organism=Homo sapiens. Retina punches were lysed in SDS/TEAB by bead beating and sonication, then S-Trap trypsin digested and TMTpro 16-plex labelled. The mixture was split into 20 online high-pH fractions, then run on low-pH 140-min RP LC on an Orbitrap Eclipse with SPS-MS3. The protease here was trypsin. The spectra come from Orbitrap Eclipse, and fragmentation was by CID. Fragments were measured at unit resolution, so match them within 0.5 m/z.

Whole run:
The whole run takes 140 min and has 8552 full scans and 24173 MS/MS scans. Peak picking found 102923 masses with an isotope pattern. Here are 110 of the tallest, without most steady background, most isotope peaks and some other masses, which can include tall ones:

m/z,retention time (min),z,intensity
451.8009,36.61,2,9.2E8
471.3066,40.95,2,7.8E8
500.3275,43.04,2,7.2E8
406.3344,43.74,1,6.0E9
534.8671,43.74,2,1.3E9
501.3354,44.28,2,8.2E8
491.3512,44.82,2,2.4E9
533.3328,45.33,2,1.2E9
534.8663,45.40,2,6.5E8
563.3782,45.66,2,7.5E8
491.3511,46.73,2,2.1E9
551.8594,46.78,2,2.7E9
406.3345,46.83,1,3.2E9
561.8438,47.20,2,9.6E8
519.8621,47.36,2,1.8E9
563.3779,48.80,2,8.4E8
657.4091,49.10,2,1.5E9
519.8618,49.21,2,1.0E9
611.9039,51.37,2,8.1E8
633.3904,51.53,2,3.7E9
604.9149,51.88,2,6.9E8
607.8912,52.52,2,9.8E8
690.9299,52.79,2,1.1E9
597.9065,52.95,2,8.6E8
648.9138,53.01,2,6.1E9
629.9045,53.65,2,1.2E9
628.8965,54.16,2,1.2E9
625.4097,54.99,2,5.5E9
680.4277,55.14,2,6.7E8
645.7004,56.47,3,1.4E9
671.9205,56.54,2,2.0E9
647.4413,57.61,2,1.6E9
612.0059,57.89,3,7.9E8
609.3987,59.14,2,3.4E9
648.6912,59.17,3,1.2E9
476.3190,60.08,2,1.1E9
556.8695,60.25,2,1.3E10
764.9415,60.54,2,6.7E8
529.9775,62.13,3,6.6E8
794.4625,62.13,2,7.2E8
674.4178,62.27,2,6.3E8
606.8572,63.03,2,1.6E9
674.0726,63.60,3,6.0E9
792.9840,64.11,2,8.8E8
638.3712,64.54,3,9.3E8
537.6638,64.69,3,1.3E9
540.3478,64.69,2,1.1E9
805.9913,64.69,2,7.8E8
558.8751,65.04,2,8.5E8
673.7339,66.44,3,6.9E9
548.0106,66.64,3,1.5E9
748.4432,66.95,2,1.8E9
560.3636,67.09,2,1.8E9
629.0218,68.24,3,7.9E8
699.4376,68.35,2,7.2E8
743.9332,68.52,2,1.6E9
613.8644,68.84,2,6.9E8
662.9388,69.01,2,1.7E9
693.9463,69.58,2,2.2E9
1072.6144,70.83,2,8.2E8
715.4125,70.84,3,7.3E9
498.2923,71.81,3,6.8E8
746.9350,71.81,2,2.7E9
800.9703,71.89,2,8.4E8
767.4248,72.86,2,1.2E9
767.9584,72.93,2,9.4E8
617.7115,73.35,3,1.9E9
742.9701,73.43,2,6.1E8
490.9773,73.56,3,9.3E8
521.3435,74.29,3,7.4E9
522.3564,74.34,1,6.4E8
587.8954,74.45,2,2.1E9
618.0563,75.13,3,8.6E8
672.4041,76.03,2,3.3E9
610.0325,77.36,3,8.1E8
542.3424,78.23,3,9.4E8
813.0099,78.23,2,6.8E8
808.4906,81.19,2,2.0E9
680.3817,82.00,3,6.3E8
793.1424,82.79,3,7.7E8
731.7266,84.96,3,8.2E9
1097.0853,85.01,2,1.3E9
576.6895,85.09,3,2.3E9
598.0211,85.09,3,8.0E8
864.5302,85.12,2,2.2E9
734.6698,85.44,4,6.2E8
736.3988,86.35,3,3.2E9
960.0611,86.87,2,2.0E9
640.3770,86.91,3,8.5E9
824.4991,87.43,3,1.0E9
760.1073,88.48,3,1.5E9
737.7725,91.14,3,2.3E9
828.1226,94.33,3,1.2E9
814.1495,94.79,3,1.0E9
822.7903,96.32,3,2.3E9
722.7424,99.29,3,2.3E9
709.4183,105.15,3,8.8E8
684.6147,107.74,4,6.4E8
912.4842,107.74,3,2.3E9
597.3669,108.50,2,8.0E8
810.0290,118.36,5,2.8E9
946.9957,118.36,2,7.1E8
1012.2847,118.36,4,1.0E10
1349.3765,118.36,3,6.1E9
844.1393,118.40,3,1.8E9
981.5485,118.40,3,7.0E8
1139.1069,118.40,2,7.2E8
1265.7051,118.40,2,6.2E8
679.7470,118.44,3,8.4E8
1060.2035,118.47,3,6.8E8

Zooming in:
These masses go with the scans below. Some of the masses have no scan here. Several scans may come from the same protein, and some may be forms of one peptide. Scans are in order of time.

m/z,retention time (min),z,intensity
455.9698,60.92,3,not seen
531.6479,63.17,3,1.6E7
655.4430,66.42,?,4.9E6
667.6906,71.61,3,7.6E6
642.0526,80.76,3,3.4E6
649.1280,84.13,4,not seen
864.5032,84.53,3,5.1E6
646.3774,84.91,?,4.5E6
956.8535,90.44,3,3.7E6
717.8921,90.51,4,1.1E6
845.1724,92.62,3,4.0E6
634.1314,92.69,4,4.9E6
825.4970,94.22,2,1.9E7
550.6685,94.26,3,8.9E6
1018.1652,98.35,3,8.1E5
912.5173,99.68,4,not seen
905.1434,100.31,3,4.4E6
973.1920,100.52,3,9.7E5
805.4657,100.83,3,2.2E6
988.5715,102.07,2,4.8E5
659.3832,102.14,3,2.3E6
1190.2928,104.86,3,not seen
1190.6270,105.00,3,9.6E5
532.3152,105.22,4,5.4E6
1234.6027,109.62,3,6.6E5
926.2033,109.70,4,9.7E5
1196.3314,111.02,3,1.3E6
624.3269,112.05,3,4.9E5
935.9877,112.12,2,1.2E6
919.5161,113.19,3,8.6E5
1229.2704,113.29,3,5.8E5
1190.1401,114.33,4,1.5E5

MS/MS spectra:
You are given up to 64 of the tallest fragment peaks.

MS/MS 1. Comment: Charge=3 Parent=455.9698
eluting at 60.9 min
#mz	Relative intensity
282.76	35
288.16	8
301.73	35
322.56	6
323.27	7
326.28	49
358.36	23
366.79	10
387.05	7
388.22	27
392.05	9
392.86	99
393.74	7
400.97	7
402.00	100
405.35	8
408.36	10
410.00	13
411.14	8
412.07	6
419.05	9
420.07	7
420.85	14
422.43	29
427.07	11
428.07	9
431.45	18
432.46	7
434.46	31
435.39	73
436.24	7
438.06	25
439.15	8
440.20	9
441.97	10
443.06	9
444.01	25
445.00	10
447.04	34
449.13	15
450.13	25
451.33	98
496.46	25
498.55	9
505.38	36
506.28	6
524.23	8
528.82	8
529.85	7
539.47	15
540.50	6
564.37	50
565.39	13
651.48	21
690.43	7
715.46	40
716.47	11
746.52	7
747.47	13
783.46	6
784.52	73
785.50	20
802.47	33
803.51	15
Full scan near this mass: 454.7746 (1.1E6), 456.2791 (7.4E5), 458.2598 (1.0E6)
Likeliest peptide: [+304.2071]-SIPLSIK[+304.2071] (85%); [+304.2071]-SLPLSLK[+304.2071] (10%)
The sequence fits with Ile and with Leu.
From: (E3-independent) E2 ubiquitin-conjugating enzyme (UBE2O, Q9C0C9) (or a close relative)
Fragment matches (best match): 451.33 [y1 +K[+304.2071]]; 564.37 [y2 +I]; 282.76 [y2++]; 651.48 [y3 +S]; 326.28 [y3++]; 431.45 [y5++ +PL]; 505.38 [b2 +[+304.2071]-SI]; 715.46 [b4 +PL]; 358.36 [b4++]; 802.47 [b5 +S]; 402.00 [b5++]; 746.52 [y4-H2O]; 747.47 [y4-NH3]; 392.86 [b5-H2O++]; 450.13 [p-H2O+++]; 506.28 [b2 M+1]; 565.39 [y2 M+1]; 716.47 [b4 M+1]; 803.51 [b5 M+1]

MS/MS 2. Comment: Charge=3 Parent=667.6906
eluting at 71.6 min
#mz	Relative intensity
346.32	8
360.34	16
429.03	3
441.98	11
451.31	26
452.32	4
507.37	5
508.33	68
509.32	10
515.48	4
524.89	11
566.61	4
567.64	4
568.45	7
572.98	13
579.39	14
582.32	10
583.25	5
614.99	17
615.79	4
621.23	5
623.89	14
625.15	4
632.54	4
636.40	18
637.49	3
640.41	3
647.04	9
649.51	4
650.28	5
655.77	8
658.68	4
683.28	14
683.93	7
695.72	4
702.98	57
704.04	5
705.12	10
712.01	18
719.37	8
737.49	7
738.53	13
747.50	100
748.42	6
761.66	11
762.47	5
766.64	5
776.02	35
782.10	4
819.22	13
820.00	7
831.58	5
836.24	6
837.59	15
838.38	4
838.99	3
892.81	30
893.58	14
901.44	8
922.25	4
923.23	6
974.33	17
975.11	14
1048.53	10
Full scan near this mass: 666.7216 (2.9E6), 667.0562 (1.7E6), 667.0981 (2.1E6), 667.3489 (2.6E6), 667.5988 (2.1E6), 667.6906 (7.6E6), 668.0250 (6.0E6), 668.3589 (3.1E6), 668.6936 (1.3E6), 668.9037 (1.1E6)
Likeliest peptide: [+304.2071]-SFNTFFSETGAGK[+304.2071] (99%)
From: Tubulin alpha-1B chain (TUBA1B, P68363) (or a close relative)
Fragment matches: 451.31 [y1 +K[+304.2071]]; 508.33 [y2 +G]; 579.39 [y3 +A]; 636.40 [y4 +G]; 737.49 [y5 +T]; 901.44 [b5]; 1048.53 [b6 +F]; 524.89 [b6++]; 568.45 [b7++ +S]; 683.28 [b9++ +ET]; 712.01 [b10++ +G]; 747.50 [b11++ +A]; 776.02 [b12++ +G]; 719.37 [y5-H2O]; 623.89 [b8-H2O++]; 702.98 [b10-H2O++]; 738.53 [b11-H2O++]; 452.32 [y1 M+1]; 509.32 [y2 M+1]; 637.49 [y4 M+1]

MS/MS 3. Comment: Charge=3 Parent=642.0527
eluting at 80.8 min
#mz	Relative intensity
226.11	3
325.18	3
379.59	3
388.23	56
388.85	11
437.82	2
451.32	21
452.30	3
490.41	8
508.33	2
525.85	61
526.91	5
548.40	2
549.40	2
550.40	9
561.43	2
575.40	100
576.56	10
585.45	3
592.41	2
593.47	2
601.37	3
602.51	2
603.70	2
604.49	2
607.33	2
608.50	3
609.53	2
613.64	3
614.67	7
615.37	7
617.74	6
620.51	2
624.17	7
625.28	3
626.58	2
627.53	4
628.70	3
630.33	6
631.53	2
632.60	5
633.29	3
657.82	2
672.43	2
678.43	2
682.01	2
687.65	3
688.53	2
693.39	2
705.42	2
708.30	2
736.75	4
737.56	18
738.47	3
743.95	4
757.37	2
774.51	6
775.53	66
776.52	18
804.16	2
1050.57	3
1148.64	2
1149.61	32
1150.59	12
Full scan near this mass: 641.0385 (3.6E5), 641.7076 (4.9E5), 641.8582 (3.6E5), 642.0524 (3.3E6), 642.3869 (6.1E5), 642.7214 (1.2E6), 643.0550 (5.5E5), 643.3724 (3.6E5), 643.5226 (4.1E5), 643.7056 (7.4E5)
Likeliest peptide: [+304.2071]-MTSILEAVPQVK[+304.2071] (99%)
From: GMP reductase 1 (GMPR, P36959)
Fragment matches: 451.32 [y1 +K[+304.2071]]; 550.40 [y2 +V]; 678.43 [y3 +Q]; 775.53 [y4 +P]; 388.23 [y4++]; 437.82 [y5++ +V]; 490.41 [b6++]; 1050.57 [b7 +A]; 525.85 [b7++]; 1149.61 [b8 +V]; 575.40 [b8++]; 737.56 [b11++ or b4]; 452.30 [y1 M+1]; 776.52 [y4 M+1]; 1150.59 [b8 M+1]

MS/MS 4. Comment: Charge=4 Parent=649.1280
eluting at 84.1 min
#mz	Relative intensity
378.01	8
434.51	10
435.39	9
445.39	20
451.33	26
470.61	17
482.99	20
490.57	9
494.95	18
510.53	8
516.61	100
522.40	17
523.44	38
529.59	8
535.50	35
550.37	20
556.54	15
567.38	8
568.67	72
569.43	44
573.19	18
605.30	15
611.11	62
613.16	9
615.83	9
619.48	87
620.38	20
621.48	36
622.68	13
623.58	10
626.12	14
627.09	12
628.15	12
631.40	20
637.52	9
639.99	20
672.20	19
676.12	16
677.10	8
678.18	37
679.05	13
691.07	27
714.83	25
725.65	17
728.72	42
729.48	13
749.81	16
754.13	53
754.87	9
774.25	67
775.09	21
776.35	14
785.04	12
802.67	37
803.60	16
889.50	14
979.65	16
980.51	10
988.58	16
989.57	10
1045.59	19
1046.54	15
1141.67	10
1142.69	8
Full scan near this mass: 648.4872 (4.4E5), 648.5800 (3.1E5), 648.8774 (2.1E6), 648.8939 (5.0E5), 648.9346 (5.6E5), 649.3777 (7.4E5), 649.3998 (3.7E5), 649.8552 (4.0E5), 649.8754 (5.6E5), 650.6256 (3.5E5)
Likeliest peptide: [+304.2071]-DWLGIVGPVLTPPQEHPK[+304.2071] via the M+2 peak (99%)
From: Single-strand selective monofunctional uracil DNA glycosylase (SMUG1, Q53HV7)
Fragment matches: 451.33 [y1 +K[+304.2071]]; 619.48 [y8++]; 676.12 [y9++ +L]; 725.65 [y10++ +V]; 774.25 [y11++ +P]; 516.61 [y11+++]; 802.67 [y12++ +G]; 535.50 [y12+++]; 568.67 [y13+++ +V]; 776.35 [b4]; 988.58 [b6 +IV]; 1045.59 [b7 +G]; 621.48 [b9++ +PV]; 678.18 [b10++ +L]; 728.72 [b11++ +T]; 889.50 [b5 or b14++]; 989.57 [b6 M+1]; 1046.54 [b7 M+1]

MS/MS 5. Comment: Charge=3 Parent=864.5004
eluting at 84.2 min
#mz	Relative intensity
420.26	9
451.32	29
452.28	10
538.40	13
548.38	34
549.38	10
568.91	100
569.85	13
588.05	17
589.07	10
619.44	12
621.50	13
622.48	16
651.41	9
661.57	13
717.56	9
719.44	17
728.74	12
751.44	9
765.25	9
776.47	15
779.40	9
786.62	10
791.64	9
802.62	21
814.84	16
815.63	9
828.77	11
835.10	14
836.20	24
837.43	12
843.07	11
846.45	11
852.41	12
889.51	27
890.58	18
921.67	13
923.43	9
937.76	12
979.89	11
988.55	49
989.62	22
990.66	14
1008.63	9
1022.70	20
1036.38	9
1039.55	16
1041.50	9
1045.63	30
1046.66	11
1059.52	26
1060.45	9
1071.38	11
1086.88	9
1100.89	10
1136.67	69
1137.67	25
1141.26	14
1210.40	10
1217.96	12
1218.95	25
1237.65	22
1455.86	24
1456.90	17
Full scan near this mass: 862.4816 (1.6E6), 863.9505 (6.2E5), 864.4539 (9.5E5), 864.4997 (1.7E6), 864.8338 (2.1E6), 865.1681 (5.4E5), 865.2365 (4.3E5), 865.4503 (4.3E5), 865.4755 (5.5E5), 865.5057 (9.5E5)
Likeliest peptide: [+304.2071]-DWLGIVGPVLTPPQEHPK[+304.2071] (99%)
From: Single-strand selective monofunctional uracil DNA glycosylase (SMUG1, Q53HV7)
Fragment matches: 451.32 [y1 +K[+304.2071]]; 548.38 [y2 +P]; 1039.55 [y6]; 1136.67 [y7 +P]; 568.91 [y7++]; 1237.65 [y8 +T]; 802.62 [y12++]; 1086.88 [y17++]; 420.26 [b1 +[+304.2071]-D]; 719.44 [b3 +WL]; 776.47 [b4 +G]; 988.55 [b6 +IV]; 1045.63 [b7 +G]; 621.50 [b9++ +PV]; 1455.86 [b11 +LT]; 728.74 [b11++]; 1022.70 [b16++]; 1071.38 [b17++ +P]; 889.51 [b5 or b14++]; 452.28 [y1 M+1]; 549.38 [y2 M+1]; 989.62 [b6 M+1]; 1046.66 [b7 M+1]; 1137.67 [y7 M+1]; 1456.90 [b11 M+1]

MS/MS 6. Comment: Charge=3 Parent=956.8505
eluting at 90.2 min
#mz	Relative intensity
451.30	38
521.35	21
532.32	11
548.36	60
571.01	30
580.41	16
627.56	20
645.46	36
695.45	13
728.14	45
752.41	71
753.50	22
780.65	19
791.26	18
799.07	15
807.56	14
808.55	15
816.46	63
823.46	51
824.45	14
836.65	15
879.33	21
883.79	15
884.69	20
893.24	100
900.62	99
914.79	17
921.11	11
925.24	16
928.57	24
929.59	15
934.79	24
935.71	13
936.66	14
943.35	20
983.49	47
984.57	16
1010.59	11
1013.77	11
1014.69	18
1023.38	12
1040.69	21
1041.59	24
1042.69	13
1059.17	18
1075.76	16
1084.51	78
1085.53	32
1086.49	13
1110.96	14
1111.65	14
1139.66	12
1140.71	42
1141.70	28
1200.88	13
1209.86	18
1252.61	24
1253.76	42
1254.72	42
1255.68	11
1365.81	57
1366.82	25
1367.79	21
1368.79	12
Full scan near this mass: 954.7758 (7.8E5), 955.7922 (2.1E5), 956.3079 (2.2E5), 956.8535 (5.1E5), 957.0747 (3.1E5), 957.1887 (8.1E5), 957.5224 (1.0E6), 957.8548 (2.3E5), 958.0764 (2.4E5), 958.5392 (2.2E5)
Likeliest peptide: [+304.2071]-LNLPSVLVLNSC[+57.0215]GITC[+57.0215]AGDEK[+304.2071] (99%)
From: Tubulin-specific chaperone cofactor E-like protein (TBCEL, Q5QJ74)
Fragment matches: 451.30 [y1 +K[+304.2071]]; 580.41 [y2 +E]; 695.45 [y3 +D]; 752.41 [y4 +G]; 823.46 [y5 +A]; 983.49 [y6 +C[+57.0215]]; 1084.51 [y7 +T]; 808.55 [y12++]; 914.79 [y14++ +VL]; 532.32 [b2 +[+304.2071]-LN]; 645.46 [b3 +L]; 928.57 [b6 +PSV]; 1041.59 [b7 +L]; 1140.71 [b8 +V]; 571.01 [b8++]; 1253.76 [b9 +L]; 728.14 [b11++ +NS]; 836.65 [b13++ +C[+57.0215]G]; 893.24 [b14++ +I]; 1059.17 [b17++ +TC[+57.0215]A]; 1209.86 [b20++ +GDE]; 799.07 [b12-H2O++]; 1014.69 [b16-H2O++]; 900.62 [a6]; 753.50 [y4 M+1]; 824.45 [y5 M+1]; 929.59 [b6 M+1]; 984.57 [y6 M+1]; 1042.69 [b7 M+1]; 1085.53 [y7 M+1]; 1141.70 [b8 M+1]; 1254.72 [b9 M+1]

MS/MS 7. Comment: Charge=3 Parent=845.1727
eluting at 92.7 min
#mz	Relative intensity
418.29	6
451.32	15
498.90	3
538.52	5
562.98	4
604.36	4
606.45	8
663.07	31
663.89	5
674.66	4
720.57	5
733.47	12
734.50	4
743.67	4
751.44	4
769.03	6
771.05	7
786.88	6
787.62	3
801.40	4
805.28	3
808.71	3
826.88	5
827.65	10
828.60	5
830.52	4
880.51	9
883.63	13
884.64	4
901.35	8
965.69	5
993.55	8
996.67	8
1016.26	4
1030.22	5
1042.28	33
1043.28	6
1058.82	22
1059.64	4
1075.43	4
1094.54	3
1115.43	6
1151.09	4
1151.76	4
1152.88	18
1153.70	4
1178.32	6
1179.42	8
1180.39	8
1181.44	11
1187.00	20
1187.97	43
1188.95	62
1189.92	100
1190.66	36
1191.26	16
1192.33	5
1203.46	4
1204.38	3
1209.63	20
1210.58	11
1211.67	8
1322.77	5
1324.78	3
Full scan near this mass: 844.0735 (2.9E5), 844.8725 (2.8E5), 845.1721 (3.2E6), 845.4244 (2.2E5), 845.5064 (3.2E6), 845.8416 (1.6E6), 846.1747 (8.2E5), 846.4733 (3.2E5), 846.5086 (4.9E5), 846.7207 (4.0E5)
Likeliest peptide: [+304.2071]-IGEEFLTDLSQLK[+304.2071]K[+304.2071] (99%)
From: Glycogen phosphorylase, brain form (PYGB, P11216)
Fragment matches: 451.32 [y1 +K[+304.2071]]; 883.63 [y2 +K[+304.2071]]; 996.67 [y3 +L]; 498.90 [y3++]; 1324.78 [y6 +LSQ]; 663.07 [y6++]; 720.57 [y7++ +D]; 771.05 [y8++ +T]; 827.65 [y9++ +L]; 901.35 [y10++ +F]; 1030.22 [y12++ +EE]; 1058.82 [y13++ +G]; 418.29 [b1 +[+304.2071]-I]; 604.36 [b3 +GE]; 733.47 [b4 +E]; 880.51 [b5 +F]; 993.55 [b6 +L]; 1094.54 [b7 +T]; 1209.63 [b8 +D]; 1322.77 [b9 +L]; 1042.28 [b13++]; 734.50 [b4 M+1]; 884.64 [y2 M+1]; 1210.58 [b8 M+1]

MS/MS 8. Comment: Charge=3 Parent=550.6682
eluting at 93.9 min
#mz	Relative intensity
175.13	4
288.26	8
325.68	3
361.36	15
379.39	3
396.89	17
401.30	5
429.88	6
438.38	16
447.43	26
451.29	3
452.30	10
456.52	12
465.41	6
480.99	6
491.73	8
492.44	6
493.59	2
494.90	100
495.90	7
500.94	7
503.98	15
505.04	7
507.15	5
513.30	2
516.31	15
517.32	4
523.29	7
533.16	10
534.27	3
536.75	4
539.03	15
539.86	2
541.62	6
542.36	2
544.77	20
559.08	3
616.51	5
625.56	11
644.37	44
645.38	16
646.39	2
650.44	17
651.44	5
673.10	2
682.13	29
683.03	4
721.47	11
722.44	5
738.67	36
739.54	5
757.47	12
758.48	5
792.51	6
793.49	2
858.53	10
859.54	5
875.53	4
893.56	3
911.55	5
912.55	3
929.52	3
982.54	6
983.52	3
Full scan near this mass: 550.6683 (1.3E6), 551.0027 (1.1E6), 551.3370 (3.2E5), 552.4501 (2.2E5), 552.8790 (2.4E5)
Likeliest peptide: [+304.2071]-FVVAATLQDIIR (99%)
From: Glycogen phosphorylase, brain form (PYGB, P11216) (or a close relative)
Fragment matches: 175.13 [y1 +R]; 288.26 [y2 +I]; 401.30 [y3 +I]; 516.31 [y4 +D]; 644.37 [y5 +Q]; 757.47 [y6 +L]; 379.39 [y6++]; 858.53 [y7 +T]; 429.88 [y7++]; 929.52 [y8 +A]; 465.41 [y8++]; 500.94 [y9++ +A]; 452.30 [b1 +[+304.2071]-F]; 650.44 [b3 +VV]; 721.47 [b4 +A]; 361.36 [b4++]; 792.51 [b5 +A]; 396.89 [b5++]; 893.56 [b6 +T]; 447.43 [b6++]; 503.98 [b7++ +L]; 625.56 [b9++ +QD]; 682.13 [b10++ +I]; 738.67 [b11++ +I]; 911.55 [y8-H2O]; 456.52 [y8-H2O++]; 982.54 [y9-H2O]; 875.53 [b6-H2O]; 438.38 [b6-H2O++]; 494.90 [b7-H2O++]; 523.29 [a2]; 544.77 [p-H2O+++]; 517.32 [y4 M+1]; 645.38 [y5 M+1]; 651.44 [b3 M+1]; 722.44 [b4 M+1]; 758.48 [y6 M+1]; 793.49 [b5 M+1]; 859.54 [y7 M+1]

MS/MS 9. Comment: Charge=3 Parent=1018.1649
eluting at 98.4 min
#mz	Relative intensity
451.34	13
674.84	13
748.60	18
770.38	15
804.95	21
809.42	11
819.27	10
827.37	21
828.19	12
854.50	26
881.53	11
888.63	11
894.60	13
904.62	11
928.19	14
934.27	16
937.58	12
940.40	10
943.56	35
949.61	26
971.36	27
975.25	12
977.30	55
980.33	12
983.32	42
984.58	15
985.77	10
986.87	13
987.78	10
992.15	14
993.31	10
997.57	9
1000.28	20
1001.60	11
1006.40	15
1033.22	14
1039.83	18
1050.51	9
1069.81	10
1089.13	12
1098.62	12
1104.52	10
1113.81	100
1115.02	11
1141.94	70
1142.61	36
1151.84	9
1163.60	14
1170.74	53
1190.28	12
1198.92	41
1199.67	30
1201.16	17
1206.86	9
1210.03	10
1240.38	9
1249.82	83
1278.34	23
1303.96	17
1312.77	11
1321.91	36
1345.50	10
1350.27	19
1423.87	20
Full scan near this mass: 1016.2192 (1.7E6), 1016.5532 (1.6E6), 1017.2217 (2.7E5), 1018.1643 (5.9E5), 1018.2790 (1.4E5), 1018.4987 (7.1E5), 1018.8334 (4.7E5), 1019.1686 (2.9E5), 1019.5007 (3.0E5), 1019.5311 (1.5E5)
Likeliest peptide: [+304.2071]-LADQC[+57.0215]TGLQGFLVFHSFGGGTGSGFTS (99%)
From: Tubulin alpha-1B chain (TUBA1B, P68363) (or a close relative)
Fragment matches: 770.38 [y9]; 827.37 [y10 +G]; 1345.50 [y14]; 881.53 [y18++]; 1050.51 [b7]; 1163.60 [b8 +L]; 854.50 [b13++]; 928.19 [b14++ +F]; 1113.81 [b17++ +HSF]; 1141.94 [b18++ +G]; 1170.74 [b19++ +G]; 1198.92 [b20++ +G]; 1249.82 [b21++ +T]; 1278.34 [b22++ +G]; 1321.91 [b23++ +S]; 1350.27 [b24++ +G]; 1423.87 [b25++ +F]; 809.42 [y10-H2O]; 1190.28 [b20-H2O++]; 1312.77 [b23-H2O++]; 828.19 [y10 M+1]

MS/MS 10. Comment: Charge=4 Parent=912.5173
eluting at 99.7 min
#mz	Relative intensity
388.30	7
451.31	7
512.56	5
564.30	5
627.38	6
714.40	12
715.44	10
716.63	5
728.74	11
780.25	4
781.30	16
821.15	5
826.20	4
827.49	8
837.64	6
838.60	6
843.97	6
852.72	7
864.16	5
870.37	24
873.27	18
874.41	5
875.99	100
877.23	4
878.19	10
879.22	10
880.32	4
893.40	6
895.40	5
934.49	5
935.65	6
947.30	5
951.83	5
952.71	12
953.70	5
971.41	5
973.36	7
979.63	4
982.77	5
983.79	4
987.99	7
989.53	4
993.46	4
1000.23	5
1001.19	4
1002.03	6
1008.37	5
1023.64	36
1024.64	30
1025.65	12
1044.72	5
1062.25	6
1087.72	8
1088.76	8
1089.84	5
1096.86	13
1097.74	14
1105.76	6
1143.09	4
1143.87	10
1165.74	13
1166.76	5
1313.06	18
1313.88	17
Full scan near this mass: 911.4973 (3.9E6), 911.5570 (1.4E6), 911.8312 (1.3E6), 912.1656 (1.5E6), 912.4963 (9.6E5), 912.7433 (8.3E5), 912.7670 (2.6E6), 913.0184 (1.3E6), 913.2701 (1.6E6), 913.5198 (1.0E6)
Likeliest peptide: [+304.2071]-MQILQAVQTNELAFDNAK[+304.2071]PVISPLELR (99%)
From: Serine/threonine-protein kinase N2 (PKN2, Q16513)
Fragment matches: 627.38 [y5]; 714.40 [y6 +S]; 827.49 [y7 +I]; 1023.64 [y9 +PV]; 728.74 [y10++ +K[+304.2071]]; 1165.74 [y18++]; 564.30 [b2 +[+304.2071]-MQ]; 989.53 [b6]; 873.27 [b13++]; 1096.86 [b17++]; 1313.06 [b18++ +K[+304.2071]]

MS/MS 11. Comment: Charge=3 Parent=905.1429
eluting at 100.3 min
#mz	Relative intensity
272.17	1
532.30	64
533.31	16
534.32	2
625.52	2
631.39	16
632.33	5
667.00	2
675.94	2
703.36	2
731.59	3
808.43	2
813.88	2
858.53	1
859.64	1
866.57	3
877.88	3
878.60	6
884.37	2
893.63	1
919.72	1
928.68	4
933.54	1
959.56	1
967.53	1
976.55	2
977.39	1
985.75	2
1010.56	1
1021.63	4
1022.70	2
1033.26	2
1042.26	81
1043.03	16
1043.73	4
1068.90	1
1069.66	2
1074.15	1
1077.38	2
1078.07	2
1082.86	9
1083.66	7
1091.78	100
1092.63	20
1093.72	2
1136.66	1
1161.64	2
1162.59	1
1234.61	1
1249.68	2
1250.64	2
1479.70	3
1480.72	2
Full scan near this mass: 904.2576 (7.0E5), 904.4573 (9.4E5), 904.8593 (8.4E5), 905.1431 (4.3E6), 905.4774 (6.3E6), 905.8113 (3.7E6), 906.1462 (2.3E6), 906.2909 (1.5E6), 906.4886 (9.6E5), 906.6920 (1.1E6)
Likeliest peptide: [+304.2071]-FDGALNVDLTEFQTNLVPYPR (99%)
From: Tubulin alpha-1B chain (TUBA1B, P68363) (or a close relative)
Fragment matches: 532.30 [y4]; 631.39 [y5 +V]; 808.43 [b5]; 1021.63 [b7 +NV]; 1249.68 [b9 +DL]; 1479.70 [b11 +TE]; 813.88 [b12++ +F]; 877.88 [b13++ +Q]; 928.68 [b14++ +T]; 985.75 [b15++ +N]; 1042.26 [b16++ +L]; 1091.78 [b17++ +V]; 731.59 [b11-H2O++]; 976.55 [b15-H2O++]; 1033.26 [b16-H2O++]; 1082.86 [b17-H2O++]; 533.31 [y4 M+1]; 632.33 [y5 M+1]; 1022.70 [b7 M+1]; 1250.64 [b9 M+1]; 1480.72 [b11 M+1]

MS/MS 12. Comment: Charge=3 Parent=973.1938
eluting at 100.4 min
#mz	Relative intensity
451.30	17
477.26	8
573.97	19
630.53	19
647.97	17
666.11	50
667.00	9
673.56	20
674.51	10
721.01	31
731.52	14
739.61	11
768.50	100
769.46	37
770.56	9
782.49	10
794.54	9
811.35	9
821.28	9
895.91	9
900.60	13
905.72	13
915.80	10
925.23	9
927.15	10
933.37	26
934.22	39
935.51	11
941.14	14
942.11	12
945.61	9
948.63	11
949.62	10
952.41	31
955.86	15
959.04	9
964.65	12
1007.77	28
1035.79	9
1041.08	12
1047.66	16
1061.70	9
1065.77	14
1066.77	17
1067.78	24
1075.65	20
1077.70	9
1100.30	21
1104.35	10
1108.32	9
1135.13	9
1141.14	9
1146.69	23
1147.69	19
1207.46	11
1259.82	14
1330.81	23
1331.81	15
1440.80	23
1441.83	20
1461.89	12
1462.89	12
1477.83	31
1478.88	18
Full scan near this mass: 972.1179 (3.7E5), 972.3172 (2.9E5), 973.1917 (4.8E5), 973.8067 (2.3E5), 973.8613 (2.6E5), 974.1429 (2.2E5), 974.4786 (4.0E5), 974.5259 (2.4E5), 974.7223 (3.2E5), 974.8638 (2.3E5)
Likeliest peptide: [+304.2071]-WLDTQVVLAM[+15.9949]PYDTPVPGYK[+304.2071] (99%)
From: Glycogen phosphorylase, brain form (PYGB, P11216)
Fragment matches: 451.30 [y1 +K[+304.2071]]; 768.50 [y4 +PGY]; 964.65 [y6 +PV]; 1065.77 [y7 +T]; 1440.80 [y10 +PYD]; 721.01 [y10++]; 794.54 [y11++ +M[+15.9949]]; 1100.30 [y17++]; 948.63 [b5]; 1047.66 [b6 +V]; 1146.69 [b7 +V]; 1259.82 [b8 +L]; 1330.81 [b9 +A]; 666.11 [b9++]; 1477.83 [b10 +M[+15.9949]]; 739.61 [b10++]; 1075.65 [b16++]; 1066.77 [b16-H2O++]; 927.15 [b13++ or y14-H2O++]; 769.46 [y4 M+1]; 1147.69 [b7 M+1]; 1331.81 [b9 M+1]; 1441.83 [y10 M+1]; 1478.88 [b10 M+1]

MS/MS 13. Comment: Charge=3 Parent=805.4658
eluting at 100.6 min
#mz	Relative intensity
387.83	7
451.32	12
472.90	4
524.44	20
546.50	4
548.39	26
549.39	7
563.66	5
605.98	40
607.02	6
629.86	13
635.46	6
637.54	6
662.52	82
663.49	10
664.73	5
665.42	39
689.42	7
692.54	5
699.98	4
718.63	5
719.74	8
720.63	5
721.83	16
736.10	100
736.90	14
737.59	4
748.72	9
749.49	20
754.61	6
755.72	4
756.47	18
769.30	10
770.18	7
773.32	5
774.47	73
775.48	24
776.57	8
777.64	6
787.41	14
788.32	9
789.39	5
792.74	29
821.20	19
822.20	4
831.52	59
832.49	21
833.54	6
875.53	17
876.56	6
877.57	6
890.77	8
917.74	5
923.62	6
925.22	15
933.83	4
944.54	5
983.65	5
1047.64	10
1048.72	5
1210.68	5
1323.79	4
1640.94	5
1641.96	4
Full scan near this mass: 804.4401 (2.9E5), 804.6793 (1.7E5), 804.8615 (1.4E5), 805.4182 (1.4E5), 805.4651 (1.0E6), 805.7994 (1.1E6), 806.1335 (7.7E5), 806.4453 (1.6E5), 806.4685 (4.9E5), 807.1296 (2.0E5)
Likeliest peptide: [+304.2071]-STGGILDVYIFLGPEPK[+304.2071] (99%)
From: Lysosomal alpha-glucosidase (GAA, P10253)
Fragment matches: 451.32 [y1 +K[+304.2071]]; 548.39 [y2 +P]; 774.47 [y4 +PE]; 387.83 [y4++]; 831.52 [y5 +G]; 944.54 [y6 +L]; 472.90 [y6++]; 546.50 [y7++ +F]; 833.54 [b6]; 1047.64 [b8 +DV]; 524.44 [b8++]; 1210.68 [b9 +Y]; 605.98 [b9++]; 1323.79 [b10 +I]; 662.52 [b10++]; 736.10 [b11++ +F]; 792.74 [b12++ +L]; 1640.94 [b13 +G]; 821.20 [b13++]; 756.47 [y4-H2O]; 925.22 [b15-H2O++]; 549.39 [y2 M+1]; 775.48 [y4 M+1]; 832.49 [y5 M+1]; 1048.72 [b8 M+1]; 1641.96 [b13 M+1]

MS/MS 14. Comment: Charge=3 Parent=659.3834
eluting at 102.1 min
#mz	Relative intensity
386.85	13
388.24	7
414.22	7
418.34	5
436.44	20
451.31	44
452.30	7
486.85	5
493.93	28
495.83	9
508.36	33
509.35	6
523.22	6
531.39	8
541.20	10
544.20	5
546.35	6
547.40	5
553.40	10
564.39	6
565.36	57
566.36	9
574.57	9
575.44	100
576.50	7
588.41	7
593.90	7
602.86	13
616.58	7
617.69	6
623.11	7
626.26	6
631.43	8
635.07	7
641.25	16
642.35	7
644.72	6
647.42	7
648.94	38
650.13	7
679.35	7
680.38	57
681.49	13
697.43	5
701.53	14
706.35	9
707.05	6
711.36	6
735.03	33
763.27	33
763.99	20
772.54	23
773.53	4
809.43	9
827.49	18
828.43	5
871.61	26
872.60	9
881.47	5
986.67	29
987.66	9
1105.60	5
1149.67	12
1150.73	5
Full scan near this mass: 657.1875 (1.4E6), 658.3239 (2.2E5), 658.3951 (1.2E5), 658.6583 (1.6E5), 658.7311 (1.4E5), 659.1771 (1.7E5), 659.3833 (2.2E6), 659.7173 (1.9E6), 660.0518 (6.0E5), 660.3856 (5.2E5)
Likeliest peptide: [+304.2071]-LIGLAVDYFDGGK[+304.2071] (99%)
From: Lysophospholipid acyltransferase 5 (LPCAT3, Q6P1A2)
Fragment matches: 451.31 [y1 +K[+304.2071]]; 508.36 [y2 +G]; 565.36 [y3 +G]; 680.38 [y4 +D]; 827.49 [y5 +F]; 414.22 [y5++]; 495.83 [y6++ +Y]; 1105.60 [y7 +D]; 553.40 [y7++]; 602.86 [y8++ +V]; 418.34 [b1 +[+304.2071]-L]; 531.39 [b2 +I]; 588.41 [b3 +G]; 701.53 [b4 +L]; 772.54 [b5 +A]; 386.85 [b5++]; 871.61 [b6 +V]; 436.44 [b6++]; 986.67 [b7 +D]; 493.93 [b7++]; 1149.67 [b8 +Y]; 575.44 [b8++]; 648.94 [b9++ +F]; 706.35 [b10++ +D]; 735.03 [b11++ +G]; 763.27 [b12++ +G]; 809.43 [y5-H2O]; 697.43 [b10-H2O++]; 452.30 [y1 M+1]; 509.35 [y2 M+1]; 566.36 [y3 M+1]; 681.49 [y4 M+1]; 773.53 [b5 M+1]; 828.43 [y5 M+1]; 872.60 [b6 M+1]; 987.66 [b7 M+1]; 1150.73 [b8 M+1]

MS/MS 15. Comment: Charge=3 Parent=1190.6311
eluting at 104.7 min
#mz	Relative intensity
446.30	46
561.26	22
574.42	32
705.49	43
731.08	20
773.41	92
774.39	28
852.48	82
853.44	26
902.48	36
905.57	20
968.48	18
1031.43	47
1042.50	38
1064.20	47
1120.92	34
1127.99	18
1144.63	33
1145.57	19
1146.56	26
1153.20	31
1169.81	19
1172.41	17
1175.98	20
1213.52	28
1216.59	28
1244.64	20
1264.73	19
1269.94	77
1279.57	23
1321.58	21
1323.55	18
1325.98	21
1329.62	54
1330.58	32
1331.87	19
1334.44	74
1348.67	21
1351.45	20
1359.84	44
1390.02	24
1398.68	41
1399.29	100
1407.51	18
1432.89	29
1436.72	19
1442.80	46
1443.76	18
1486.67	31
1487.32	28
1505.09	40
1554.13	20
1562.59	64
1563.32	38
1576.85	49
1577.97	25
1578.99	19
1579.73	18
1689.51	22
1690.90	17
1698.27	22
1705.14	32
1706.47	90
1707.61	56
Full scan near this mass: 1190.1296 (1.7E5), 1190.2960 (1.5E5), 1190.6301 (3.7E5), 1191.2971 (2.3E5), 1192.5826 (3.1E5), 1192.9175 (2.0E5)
Likeliest peptide: [+304.2071]-LGVMFPSLDTLVLANNHLNAIEEPDDSLAR via the M+1 peak (90%)
From: Tubulin-specific chaperone cofactor E-like protein (TBCEL, Q5QJ74)
Fragment matches: 446.30 [y4]; 561.26 [y5 +D]; 773.41 [y7 +PD]; 902.48 [y8 +E]; 1031.43 [y9 +E]; 1144.63 [y10 +I]; 1329.62 [y12 +NA]; 1442.80 [y13 +L]; 1579.73 [y14 +H]; 1153.20 [y21++]; 1432.89 [y26++]; 574.42 [b3 +[+304.2071]-LGV]; 705.49 [b4 +M]; 852.48 [b5 +F]; 1264.73 [b9]; 1690.90 [b13]; 1064.20 [b17++]; 1120.92 [b18++ +L]; 1213.52 [b20++ +NA]; 1269.94 [b21++ +I]; 1334.44 [b22++ +E]; 1398.68 [b23++ +E]; 1505.09 [b25++ +PD]; 1562.59 [b26++ +D]; 1698.27 [b29++ +SLA]; 1390.02 [b23-H2O++]; 774.39 [y7 M+1]; 853.44 [b5 M+1]; 1145.57 [y10 M+1]; 1330.58 [y12 M+1]; 1443.76 [y13 M+1]

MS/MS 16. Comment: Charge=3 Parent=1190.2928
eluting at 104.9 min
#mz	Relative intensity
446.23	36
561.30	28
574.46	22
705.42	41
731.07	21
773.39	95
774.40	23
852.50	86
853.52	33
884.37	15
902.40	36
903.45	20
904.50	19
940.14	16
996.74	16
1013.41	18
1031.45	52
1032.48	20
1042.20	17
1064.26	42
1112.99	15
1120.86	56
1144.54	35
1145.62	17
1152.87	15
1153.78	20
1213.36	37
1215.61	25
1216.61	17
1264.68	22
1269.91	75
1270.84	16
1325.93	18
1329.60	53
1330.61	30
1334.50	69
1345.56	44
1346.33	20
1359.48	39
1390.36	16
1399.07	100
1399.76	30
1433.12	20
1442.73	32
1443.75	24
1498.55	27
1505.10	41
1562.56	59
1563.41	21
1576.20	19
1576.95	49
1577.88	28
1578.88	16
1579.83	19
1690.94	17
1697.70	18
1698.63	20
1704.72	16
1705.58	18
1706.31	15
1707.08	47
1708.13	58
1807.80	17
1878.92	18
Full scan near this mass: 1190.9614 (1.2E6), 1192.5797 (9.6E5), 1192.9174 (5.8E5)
Likeliest peptide: [+304.2071]-LGVMFPSLDTLVLANNHLNAIEEPDDSLAR (99%)
From: Tubulin-specific chaperone cofactor E-like protein (TBCEL, Q5QJ74)
Fragment matches: 446.23 [y4]; 561.30 [y5 +D]; 773.39 [y7 +PD]; 902.40 [y8 +E]; 1031.45 [y9 +E]; 1144.54 [y10 +I]; 1215.61 [y11 +A]; 1329.60 [y12 +N]; 1442.73 [y13 +L]; 1579.83 [y14 +H]; 1807.80 [y16 +NN]; 1878.92 [y17 +A]; 940.14 [y17++]; 996.74 [y18++ +L]; 1359.48 [y25++]; 1433.12 [y26++ +F]; 1498.55 [y27++ +M]; 1576.20 [y29++ +GV]; 574.46 [b3 +[+304.2071]-LGV]; 705.42 [b4 +M]; 852.50 [b5 +F]; 1264.68 [b9]; 1690.94 [b13]; 1064.26 [b17++]; 1120.86 [b18++ +L]; 1213.36 [b20++ +NA]; 1269.91 [b21++ +I]; 1334.50 [b22++ +E]; 1399.07 [b23++ +E]; 1505.10 [b25++ +PD]; 1562.56 [b26++ +D]; 1697.70 [b29++ +SLA]; 884.37 [y8-H2O]; 1013.41 [y9-H2O]; 774.40 [y7 M+1]; 853.52 [b5 M+1]; 903.45 [y8 M+1]; 1032.48 [y9 M+1]; 1145.62 [y10 M+1]; 1216.61 [y11 M+1]; 1330.61 [y12 M+1]; 1443.75 [y13 M+1]

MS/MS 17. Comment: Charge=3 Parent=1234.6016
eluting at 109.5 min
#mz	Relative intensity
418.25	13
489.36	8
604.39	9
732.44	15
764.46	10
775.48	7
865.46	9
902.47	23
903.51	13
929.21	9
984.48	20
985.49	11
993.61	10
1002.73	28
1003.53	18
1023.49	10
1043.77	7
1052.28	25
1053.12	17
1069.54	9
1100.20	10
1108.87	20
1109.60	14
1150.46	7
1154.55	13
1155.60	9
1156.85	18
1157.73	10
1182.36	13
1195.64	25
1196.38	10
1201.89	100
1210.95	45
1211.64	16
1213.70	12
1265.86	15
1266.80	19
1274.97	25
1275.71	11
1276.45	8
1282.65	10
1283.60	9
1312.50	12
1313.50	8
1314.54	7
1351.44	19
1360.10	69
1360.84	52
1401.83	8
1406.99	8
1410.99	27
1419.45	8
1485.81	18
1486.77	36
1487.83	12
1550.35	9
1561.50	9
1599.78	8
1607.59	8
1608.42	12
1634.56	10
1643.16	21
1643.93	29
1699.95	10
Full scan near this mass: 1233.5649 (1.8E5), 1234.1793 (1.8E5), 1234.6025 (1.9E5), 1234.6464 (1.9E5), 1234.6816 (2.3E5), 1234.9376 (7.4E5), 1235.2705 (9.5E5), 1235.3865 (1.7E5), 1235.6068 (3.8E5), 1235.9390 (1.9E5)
Likeliest peptide: [+304.2071]-LADQC[+47.9847]TGLQGFLVFHSFGGGTGSGFTSLLM[+15.9949]ER (85%)
From: Tubulin alpha-1B chain (TUBA1B, P68363) (or a close relative)
Fragment matches: 764.46 [y6]; 865.46 [y7 +T]; 1069.54 [y9 +GF]; 1213.70 [y11 +GS]; 929.21 [y18++]; 1002.73 [y19++ +F]; 1052.28 [y20++ +V]; 1182.36 [y22++ +FL]; 1210.95 [y23++ +G]; 1274.97 [y24++ +Q]; 1360.10 [y26++ +GL]; 1607.59 [y30++]; 1643.16 [y31++ +A]; 418.25 [b1 +[+304.2071]-L]; 489.36 [b2 +A]; 604.39 [b3 +D]; 732.44 [b4 +Q]; 984.48 [b6 +C[+47.9847]T]; 1154.55 [b8 +GL]; 1282.65 [b9 +Q]; 1486.77 [b11 +GF]; 1599.78 [b12 +L]; 1419.45 [b25++]; 1699.95 [b30++]; 1195.64 [y11-H2O]; 993.61 [y19-H2O++]; 1043.77 [y20-NH3++]; 1201.89 [y23-H2O++]; 1023.49 [b7-H2O]; 1108.87 [y21++ or b17++]; 1485.81 [y15 or y28++]; 985.49 [b6 M+1]; 1155.60 [b8 M+1]; 1283.60 [b9 M+1]; 1487.83 [b11 M+1]

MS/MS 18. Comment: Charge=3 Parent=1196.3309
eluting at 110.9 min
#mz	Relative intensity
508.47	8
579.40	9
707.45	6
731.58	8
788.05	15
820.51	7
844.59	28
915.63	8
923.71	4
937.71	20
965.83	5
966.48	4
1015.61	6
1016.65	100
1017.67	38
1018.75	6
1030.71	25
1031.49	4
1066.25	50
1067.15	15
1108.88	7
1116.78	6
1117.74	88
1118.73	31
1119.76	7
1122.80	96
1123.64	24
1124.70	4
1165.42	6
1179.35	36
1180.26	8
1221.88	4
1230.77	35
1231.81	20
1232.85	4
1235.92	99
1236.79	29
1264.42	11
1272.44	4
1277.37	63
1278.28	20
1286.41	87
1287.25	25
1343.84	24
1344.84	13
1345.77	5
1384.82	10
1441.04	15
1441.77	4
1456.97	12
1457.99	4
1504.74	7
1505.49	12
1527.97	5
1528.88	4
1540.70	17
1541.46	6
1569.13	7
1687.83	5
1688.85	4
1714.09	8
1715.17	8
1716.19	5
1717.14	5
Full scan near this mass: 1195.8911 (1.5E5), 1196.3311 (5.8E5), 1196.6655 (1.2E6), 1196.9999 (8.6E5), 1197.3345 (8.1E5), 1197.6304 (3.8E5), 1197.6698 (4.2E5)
Likeliest peptide: [+304.2071]-DSSTWTVDHQLLWGEALLITPVLQAGK[+304.2071] (99%)
From: Lysosomal alpha-glucosidase (GAA, P10253)
Fragment matches: 508.47 [y2 +GK[+304.2071]]; 579.40 [y3 +A]; 707.45 [y4 +Q]; 820.51 [y5 +L]; 1016.65 [y7 +PV]; 1117.74 [y8 +T]; 1230.77 [y9 +I]; 1343.84 [y10 +L]; 1456.97 [y11 +L]; 1527.97 [y12 +A]; 1714.09 [y14 +GE]; 731.58 [b10++]; 788.05 [b11++ +L]; 1687.83 [b12 +L]; 844.59 [b12++]; 937.71 [b13++ +W]; 1030.71 [b15++ +GE]; 1066.25 [b16++ +A]; 1122.80 [b17++ +L]; 1179.35 [b18++ +L]; 1235.92 [b19++ +I]; 1286.41 [b20++ +T]; 1441.04 [b23++ +PVL]; 1504.74 [b24++ +Q]; 1569.13 [b26++ +AG]; 1277.37 [b20-H2O++]; 1540.70 [b25++ or y25++]; 1017.67 [y7 M+1]; 1118.73 [y8 M+1]; 1231.81 [y9 M+1]; 1344.84 [y10 M+1]; 1457.99 [y11 M+1]; 1528.88 [y12 M+1]; 1688.85 [b12 M+1]; 1715.17 [y14 M+1]

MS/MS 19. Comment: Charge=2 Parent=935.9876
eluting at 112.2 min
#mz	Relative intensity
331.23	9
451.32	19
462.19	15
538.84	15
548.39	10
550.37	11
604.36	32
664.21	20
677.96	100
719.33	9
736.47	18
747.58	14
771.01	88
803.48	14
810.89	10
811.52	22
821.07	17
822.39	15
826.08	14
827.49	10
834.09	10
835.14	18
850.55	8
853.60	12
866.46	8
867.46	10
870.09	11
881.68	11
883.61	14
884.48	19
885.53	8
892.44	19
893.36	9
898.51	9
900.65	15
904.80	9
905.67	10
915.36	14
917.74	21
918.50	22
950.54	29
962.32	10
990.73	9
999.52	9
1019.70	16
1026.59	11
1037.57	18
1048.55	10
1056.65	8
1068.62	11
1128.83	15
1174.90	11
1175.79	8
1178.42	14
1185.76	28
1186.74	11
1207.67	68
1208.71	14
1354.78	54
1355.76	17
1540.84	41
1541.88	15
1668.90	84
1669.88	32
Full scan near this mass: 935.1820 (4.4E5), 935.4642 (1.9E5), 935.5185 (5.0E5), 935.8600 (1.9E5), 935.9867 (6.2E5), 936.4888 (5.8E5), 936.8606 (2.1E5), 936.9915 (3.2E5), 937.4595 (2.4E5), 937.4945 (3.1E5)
Likeliest peptide: [+304.2071]-ALQDAFSGLFWQPS (99%)
From: CDK-activating kinase assembly factor MAT1 (MNAT1, P51948)
Fragment matches: 331.23 [y3 +QPS]; 664.21 [y5 +FW]; 1068.62 [y9]; 803.48 [b5]; 950.54 [b6 +F]; 1037.57 [b7 +S]; 1207.67 [b9 +GL]; 1354.78 [b10 +F]; 1540.84 [b11 +W]; 1668.90 [b12 +Q]; 1208.71 [b9 M+1]; 1355.76 [b10 M+1]; 1541.88 [b11 M+1]; 1669.88 [b12 M+1]

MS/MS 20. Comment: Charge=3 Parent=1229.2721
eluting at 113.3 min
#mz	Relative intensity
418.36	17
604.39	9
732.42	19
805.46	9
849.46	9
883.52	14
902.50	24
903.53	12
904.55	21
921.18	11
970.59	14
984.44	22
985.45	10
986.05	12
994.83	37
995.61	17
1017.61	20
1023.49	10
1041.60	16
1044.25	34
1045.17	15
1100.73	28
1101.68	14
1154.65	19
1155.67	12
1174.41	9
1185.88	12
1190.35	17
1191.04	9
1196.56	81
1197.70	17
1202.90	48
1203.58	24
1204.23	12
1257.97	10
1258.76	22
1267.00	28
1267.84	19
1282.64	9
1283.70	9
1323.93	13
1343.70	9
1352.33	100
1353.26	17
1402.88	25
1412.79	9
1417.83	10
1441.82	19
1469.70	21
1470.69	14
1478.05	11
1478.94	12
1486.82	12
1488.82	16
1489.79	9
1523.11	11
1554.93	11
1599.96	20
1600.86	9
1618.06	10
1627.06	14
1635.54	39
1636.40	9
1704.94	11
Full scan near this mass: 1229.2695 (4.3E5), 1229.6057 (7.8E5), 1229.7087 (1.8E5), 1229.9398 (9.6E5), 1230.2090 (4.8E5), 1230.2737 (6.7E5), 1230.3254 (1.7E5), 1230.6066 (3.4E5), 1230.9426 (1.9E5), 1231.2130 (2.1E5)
Relative to scan 17, the neutral mass is about 15.99 Da lighter. Recurring here: that scan's b1, b3, b4, b6, b8, b9 and b11. Shifted by that mass, divided by the ion's charge: that scan's y7 to 849.46, y18++ to 921.18, y19++ to 994.83, y20++ to 1044.25, y22++ to 1174.41.
Likeliest peptide: [+304.2071]-LADQC[+47.9847]TGLQGFLVFHSFGGGTGSGFTSLLMER (90%)
From: Tubulin alpha-1B chain (TUBA1B, P68363) (or a close relative)
Fragment matches: 849.46 [y7]; 1412.79 [y14]; 921.18 [y18++]; 994.83 [y19++ +F]; 1044.25 [y20++ +V]; 1174.41 [y22++ +FL]; 1202.90 [y23++ +G]; 1267.00 [y24++ +Q]; 1478.05 [y28++]; 418.36 [b1 +[+304.2071]-L]; 604.39 [b3 +AD]; 732.42 [b4 +Q]; 883.52 [b5 +C[+47.9847]]; 984.44 [b6 +T]; 1041.60 [b7 +G]; 1154.65 [b8 +L]; 1282.64 [b9 +Q]; 1486.82 [b11 +GF]; 1023.49 [b7-H2O]; 985.45 [b6 M+1]; 1155.67 [b8 M+1]

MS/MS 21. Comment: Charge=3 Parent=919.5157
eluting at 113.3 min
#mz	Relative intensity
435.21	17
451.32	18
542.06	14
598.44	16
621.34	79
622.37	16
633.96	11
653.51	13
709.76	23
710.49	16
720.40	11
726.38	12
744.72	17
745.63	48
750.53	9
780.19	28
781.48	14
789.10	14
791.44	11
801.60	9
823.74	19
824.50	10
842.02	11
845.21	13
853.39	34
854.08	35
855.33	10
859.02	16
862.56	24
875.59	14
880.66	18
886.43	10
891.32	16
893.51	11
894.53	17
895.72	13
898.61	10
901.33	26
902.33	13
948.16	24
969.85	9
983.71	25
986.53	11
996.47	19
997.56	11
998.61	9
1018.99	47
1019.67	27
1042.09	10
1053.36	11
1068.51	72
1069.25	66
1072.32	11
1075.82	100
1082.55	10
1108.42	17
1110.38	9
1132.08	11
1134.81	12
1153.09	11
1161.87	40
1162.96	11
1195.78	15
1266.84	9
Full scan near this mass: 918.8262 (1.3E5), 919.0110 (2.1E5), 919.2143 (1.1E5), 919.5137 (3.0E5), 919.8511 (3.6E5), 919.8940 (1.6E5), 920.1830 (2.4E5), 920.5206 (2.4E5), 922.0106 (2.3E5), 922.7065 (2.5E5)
Likeliest peptide: [+304.2071]-ALLAAGPALIAN[+0.9840]GDELVAAVWPYR (90%)
From: Endoplasmic reticulum transmembrane helix translocase (ATP13A1, Q9HD20)
Fragment matches: 435.21 [y3 +PYR]; 621.34 [y4 +W]; 720.40 [y5 +V]; 791.44 [y6 +A]; 862.56 [y7 +A]; 745.63 [y13++]; 781.48 [y14++ +A]; 894.53 [y16++ +LI]; 1134.81 [y22++]; 744.72 [b5]; 801.60 [b6 +G]; 1082.55 [b9 +PAL]; 1195.78 [b10 +I]; 1266.84 [b11 +A]; 842.02 [b15++]; 948.16 [b17++ +LV]; 983.71 [b18++ +A]; 1018.99 [b19++ +A]; 1068.51 [b20++ +V]; 1161.87 [b21++ +W]; 880.66 [b7-H2O]; 898.61 [b7 or b16++]; 622.37 [y4 M+1]

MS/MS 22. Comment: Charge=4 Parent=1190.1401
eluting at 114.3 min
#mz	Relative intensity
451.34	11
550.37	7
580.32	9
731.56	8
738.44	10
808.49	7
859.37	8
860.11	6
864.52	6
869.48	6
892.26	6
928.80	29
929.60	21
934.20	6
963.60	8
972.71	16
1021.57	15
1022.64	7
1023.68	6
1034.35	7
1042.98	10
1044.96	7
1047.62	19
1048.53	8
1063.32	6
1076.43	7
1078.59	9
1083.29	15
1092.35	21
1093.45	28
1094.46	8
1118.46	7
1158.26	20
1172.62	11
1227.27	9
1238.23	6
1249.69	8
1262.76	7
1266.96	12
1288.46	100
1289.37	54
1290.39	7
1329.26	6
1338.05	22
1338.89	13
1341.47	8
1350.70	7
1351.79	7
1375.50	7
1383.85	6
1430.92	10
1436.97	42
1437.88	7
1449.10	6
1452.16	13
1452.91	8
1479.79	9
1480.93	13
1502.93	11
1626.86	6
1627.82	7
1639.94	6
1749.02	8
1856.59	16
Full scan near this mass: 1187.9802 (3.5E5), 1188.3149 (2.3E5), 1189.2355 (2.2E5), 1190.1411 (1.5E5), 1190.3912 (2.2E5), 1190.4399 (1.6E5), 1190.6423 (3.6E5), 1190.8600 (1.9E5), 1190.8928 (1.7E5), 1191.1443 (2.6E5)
Likeliest peptide: [+304.2071]-FDGALNVDLTEFQTN[+0.9840]LVPYPRIHFPLATYAPVISAEK[+304.2071] via the M+1 peak (55%); [+304.2071]-FDGALNVDLTEFQ[+0.9840]TNLVPYPRIHFPLATYAPVISAEK[+304.2071] via the M+1 peak (20%); [+304.2071]-FDGALN[+0.9840]VDLTEFQTNLVPYPRIHFPLATYAPVISAEK[+304.2071] via the M+1 peak (5%)
From: Tubulin alpha-1B chain (TUBA1B, P68363) (or a close relative)
Fragment matches (best match): 451.34 [y1 +K[+304.2071]]; 580.32 [y2 +E]; 738.44 [y4 +SA]; 1047.62 [y7 +PVI]; 1093.45 [y26+++]; 808.49 [b5]; 1021.57 [b7 +NV]; 1249.69 [b9 +DL]; 1350.70 [b10 +T]; 1479.79 [b11 +E]; 1626.86 [b12 +F]; 1092.35 [b17++]; 1436.97 [y11-NH3]; 1022.64 [b7 M+1]; 1048.53 [y7 M+1]; 1351.79 [b10 M+1]; 1437.88 [y11-NH3 M+1]; 1627.82 [b12 M+1]

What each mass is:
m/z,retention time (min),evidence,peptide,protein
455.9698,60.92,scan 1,[+304.2071]-SIPLSIK[+304.2071],UBE2O (or a close relative)
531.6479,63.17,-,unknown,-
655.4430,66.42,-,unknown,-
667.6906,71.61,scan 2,[+304.2071]-SFNTFFSETGAGK[+304.2071],TUBA1B (or a close relative)
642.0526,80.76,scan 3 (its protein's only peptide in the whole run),[+304.2071]-MTSILEAVPQVK[+304.2071],GMPR (rests on one peptide)
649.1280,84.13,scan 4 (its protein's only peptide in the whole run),[+304.2071]-DWLGIVGPVLTPPQEHPK[+304.2071] via the M+2 peak,SMUG1 (rests on one peptide)
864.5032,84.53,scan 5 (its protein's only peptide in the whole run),[+304.2071]-DWLGIVGPVLTPPQEHPK[+304.2071],SMUG1 (rests on one peptide)
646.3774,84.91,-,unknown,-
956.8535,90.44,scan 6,[+304.2071]-LNLPSVLVLNSC[+57.0215]GITC[+57.0215]AGDEK[+304.2071],TBCEL
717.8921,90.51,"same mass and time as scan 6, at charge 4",[+304.2071]-LNLPSVLVLNSC[+57.0215]GITC[+57.0215]AGDEK[+304.2071],TBCEL
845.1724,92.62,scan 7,[+304.2071]-IGEEFLTDLSQLK[+304.2071]K[+304.2071],PYGB
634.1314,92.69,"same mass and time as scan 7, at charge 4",[+304.2071]-IGEEFLTDLSQLK[+304.2071]K[+304.2071],PYGB
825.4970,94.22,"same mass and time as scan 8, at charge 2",[+304.2071]-FVVAATLQDIIR,PYGB (or a close relative)
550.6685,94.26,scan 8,[+304.2071]-FVVAATLQDIIR,PYGB (or a close relative)
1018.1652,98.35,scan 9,[+304.2071]-LADQC[+57.0215]TGLQGFLVFHSFGGGTGSGFTS,TUBA1B (or a close relative)
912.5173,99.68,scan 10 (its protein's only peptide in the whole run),[+304.2071]-MQILQAVQTNELAFDNAK[+304.2071]PVISPLELR,PKN2 (rests on one peptide)
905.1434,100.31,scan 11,[+304.2071]-FDGALNVDLTEFQTNLVPYPR,TUBA1B (or a close relative)
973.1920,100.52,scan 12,[+304.2071]-WLDTQVVLAM[+15.9949]PYDTPVPGYK[+304.2071],PYGB
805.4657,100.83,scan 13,[+304.2071]-STGGILDVYIFLGPEPK[+304.2071],GAA
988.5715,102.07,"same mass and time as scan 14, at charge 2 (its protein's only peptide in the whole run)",[+304.2071]-LIGLAVDYFDGGK[+304.2071],LPCAT3 (rests on one peptide)
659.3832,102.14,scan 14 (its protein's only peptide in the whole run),[+304.2071]-LIGLAVDYFDGGK[+304.2071],LPCAT3 (rests on one peptide)
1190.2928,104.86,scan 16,[+304.2071]-LGVMFPSLDTLVLANNHLNAIEEPDDSLAR,TBCEL
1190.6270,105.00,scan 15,[+304.2071]-LGVMFPSLDTLVLANNHLNAIEEPDDSLAR via the M+1 peak,TBCEL
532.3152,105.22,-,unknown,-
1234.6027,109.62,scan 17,[+304.2071]-LADQC[+47.9847]TGLQGFLVFHSFGGGTGSGFTSLLM[+15.9949]ER,TUBA1B (or a close relative)
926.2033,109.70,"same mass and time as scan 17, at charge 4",[+304.2071]-LADQC[+47.9847]TGLQGFLVFHSFGGGTGSGFTSLLM[+15.9949]ER,TUBA1B (or a close relative)
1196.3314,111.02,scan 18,[+304.2071]-DSSTWTVDHQLLWGEALLITPVLQAGK[+304.2071],GAA
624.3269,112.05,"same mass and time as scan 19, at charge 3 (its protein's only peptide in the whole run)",[+304.2071]-ALQDAFSGLFWQPS,MNAT1 (rests on one peptide)
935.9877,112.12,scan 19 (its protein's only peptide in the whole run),[+304.2071]-ALQDAFSGLFWQPS,MNAT1 (rests on one peptide)
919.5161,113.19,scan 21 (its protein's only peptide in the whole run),[+304.2071]-ALLAAGPALIAN[+0.9840]GDELVAAVWPYR,ATP13A1 (rests on one peptide)
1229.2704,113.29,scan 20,[+304.2071]-LADQC[+47.9847]TGLQGFLVFHSFGGGTGSGFTSLLMER,TUBA1B (or a close relative)
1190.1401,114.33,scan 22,[+304.2071]-FDGALNVDLTEFQTN[+0.9840]LVPYPRIHFPLATYAPVISAEK[+304.2071] via the M+1 peak (uncertain),TUBA1B (or a close relative)

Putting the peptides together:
- Scans 2, 9, 11, 17, 20 and 22: 5 peptides of Tubulin alpha-1B chain (TUBA1B, P68363). These scans cover residues 48-60, 125-156 and 244-280 of its 451 residues. Each could also come from a close relative.
- Scans 6, 15 and 16: 2 peptides of Tubulin-specific chaperone cofactor E-like protein (TBCEL, Q5QJ74). These scans cover residues 47-67 and 195-224 of its 424 residues.
- Scans 7, 8 and 12: 3 peptides of Glycogen phosphorylase, brain form (PYGB, P11216). These scans cover residues 216-235, 299-310 and 508-521 of its 843 residues. 1 of the peptides could also come from a close relative.
- Scans 13 and 18: 2 peptides of Lysosomal alpha-glucosidase (GAA, P10253). These scans cover residues 332-348 and 734-760 of its 952 residues.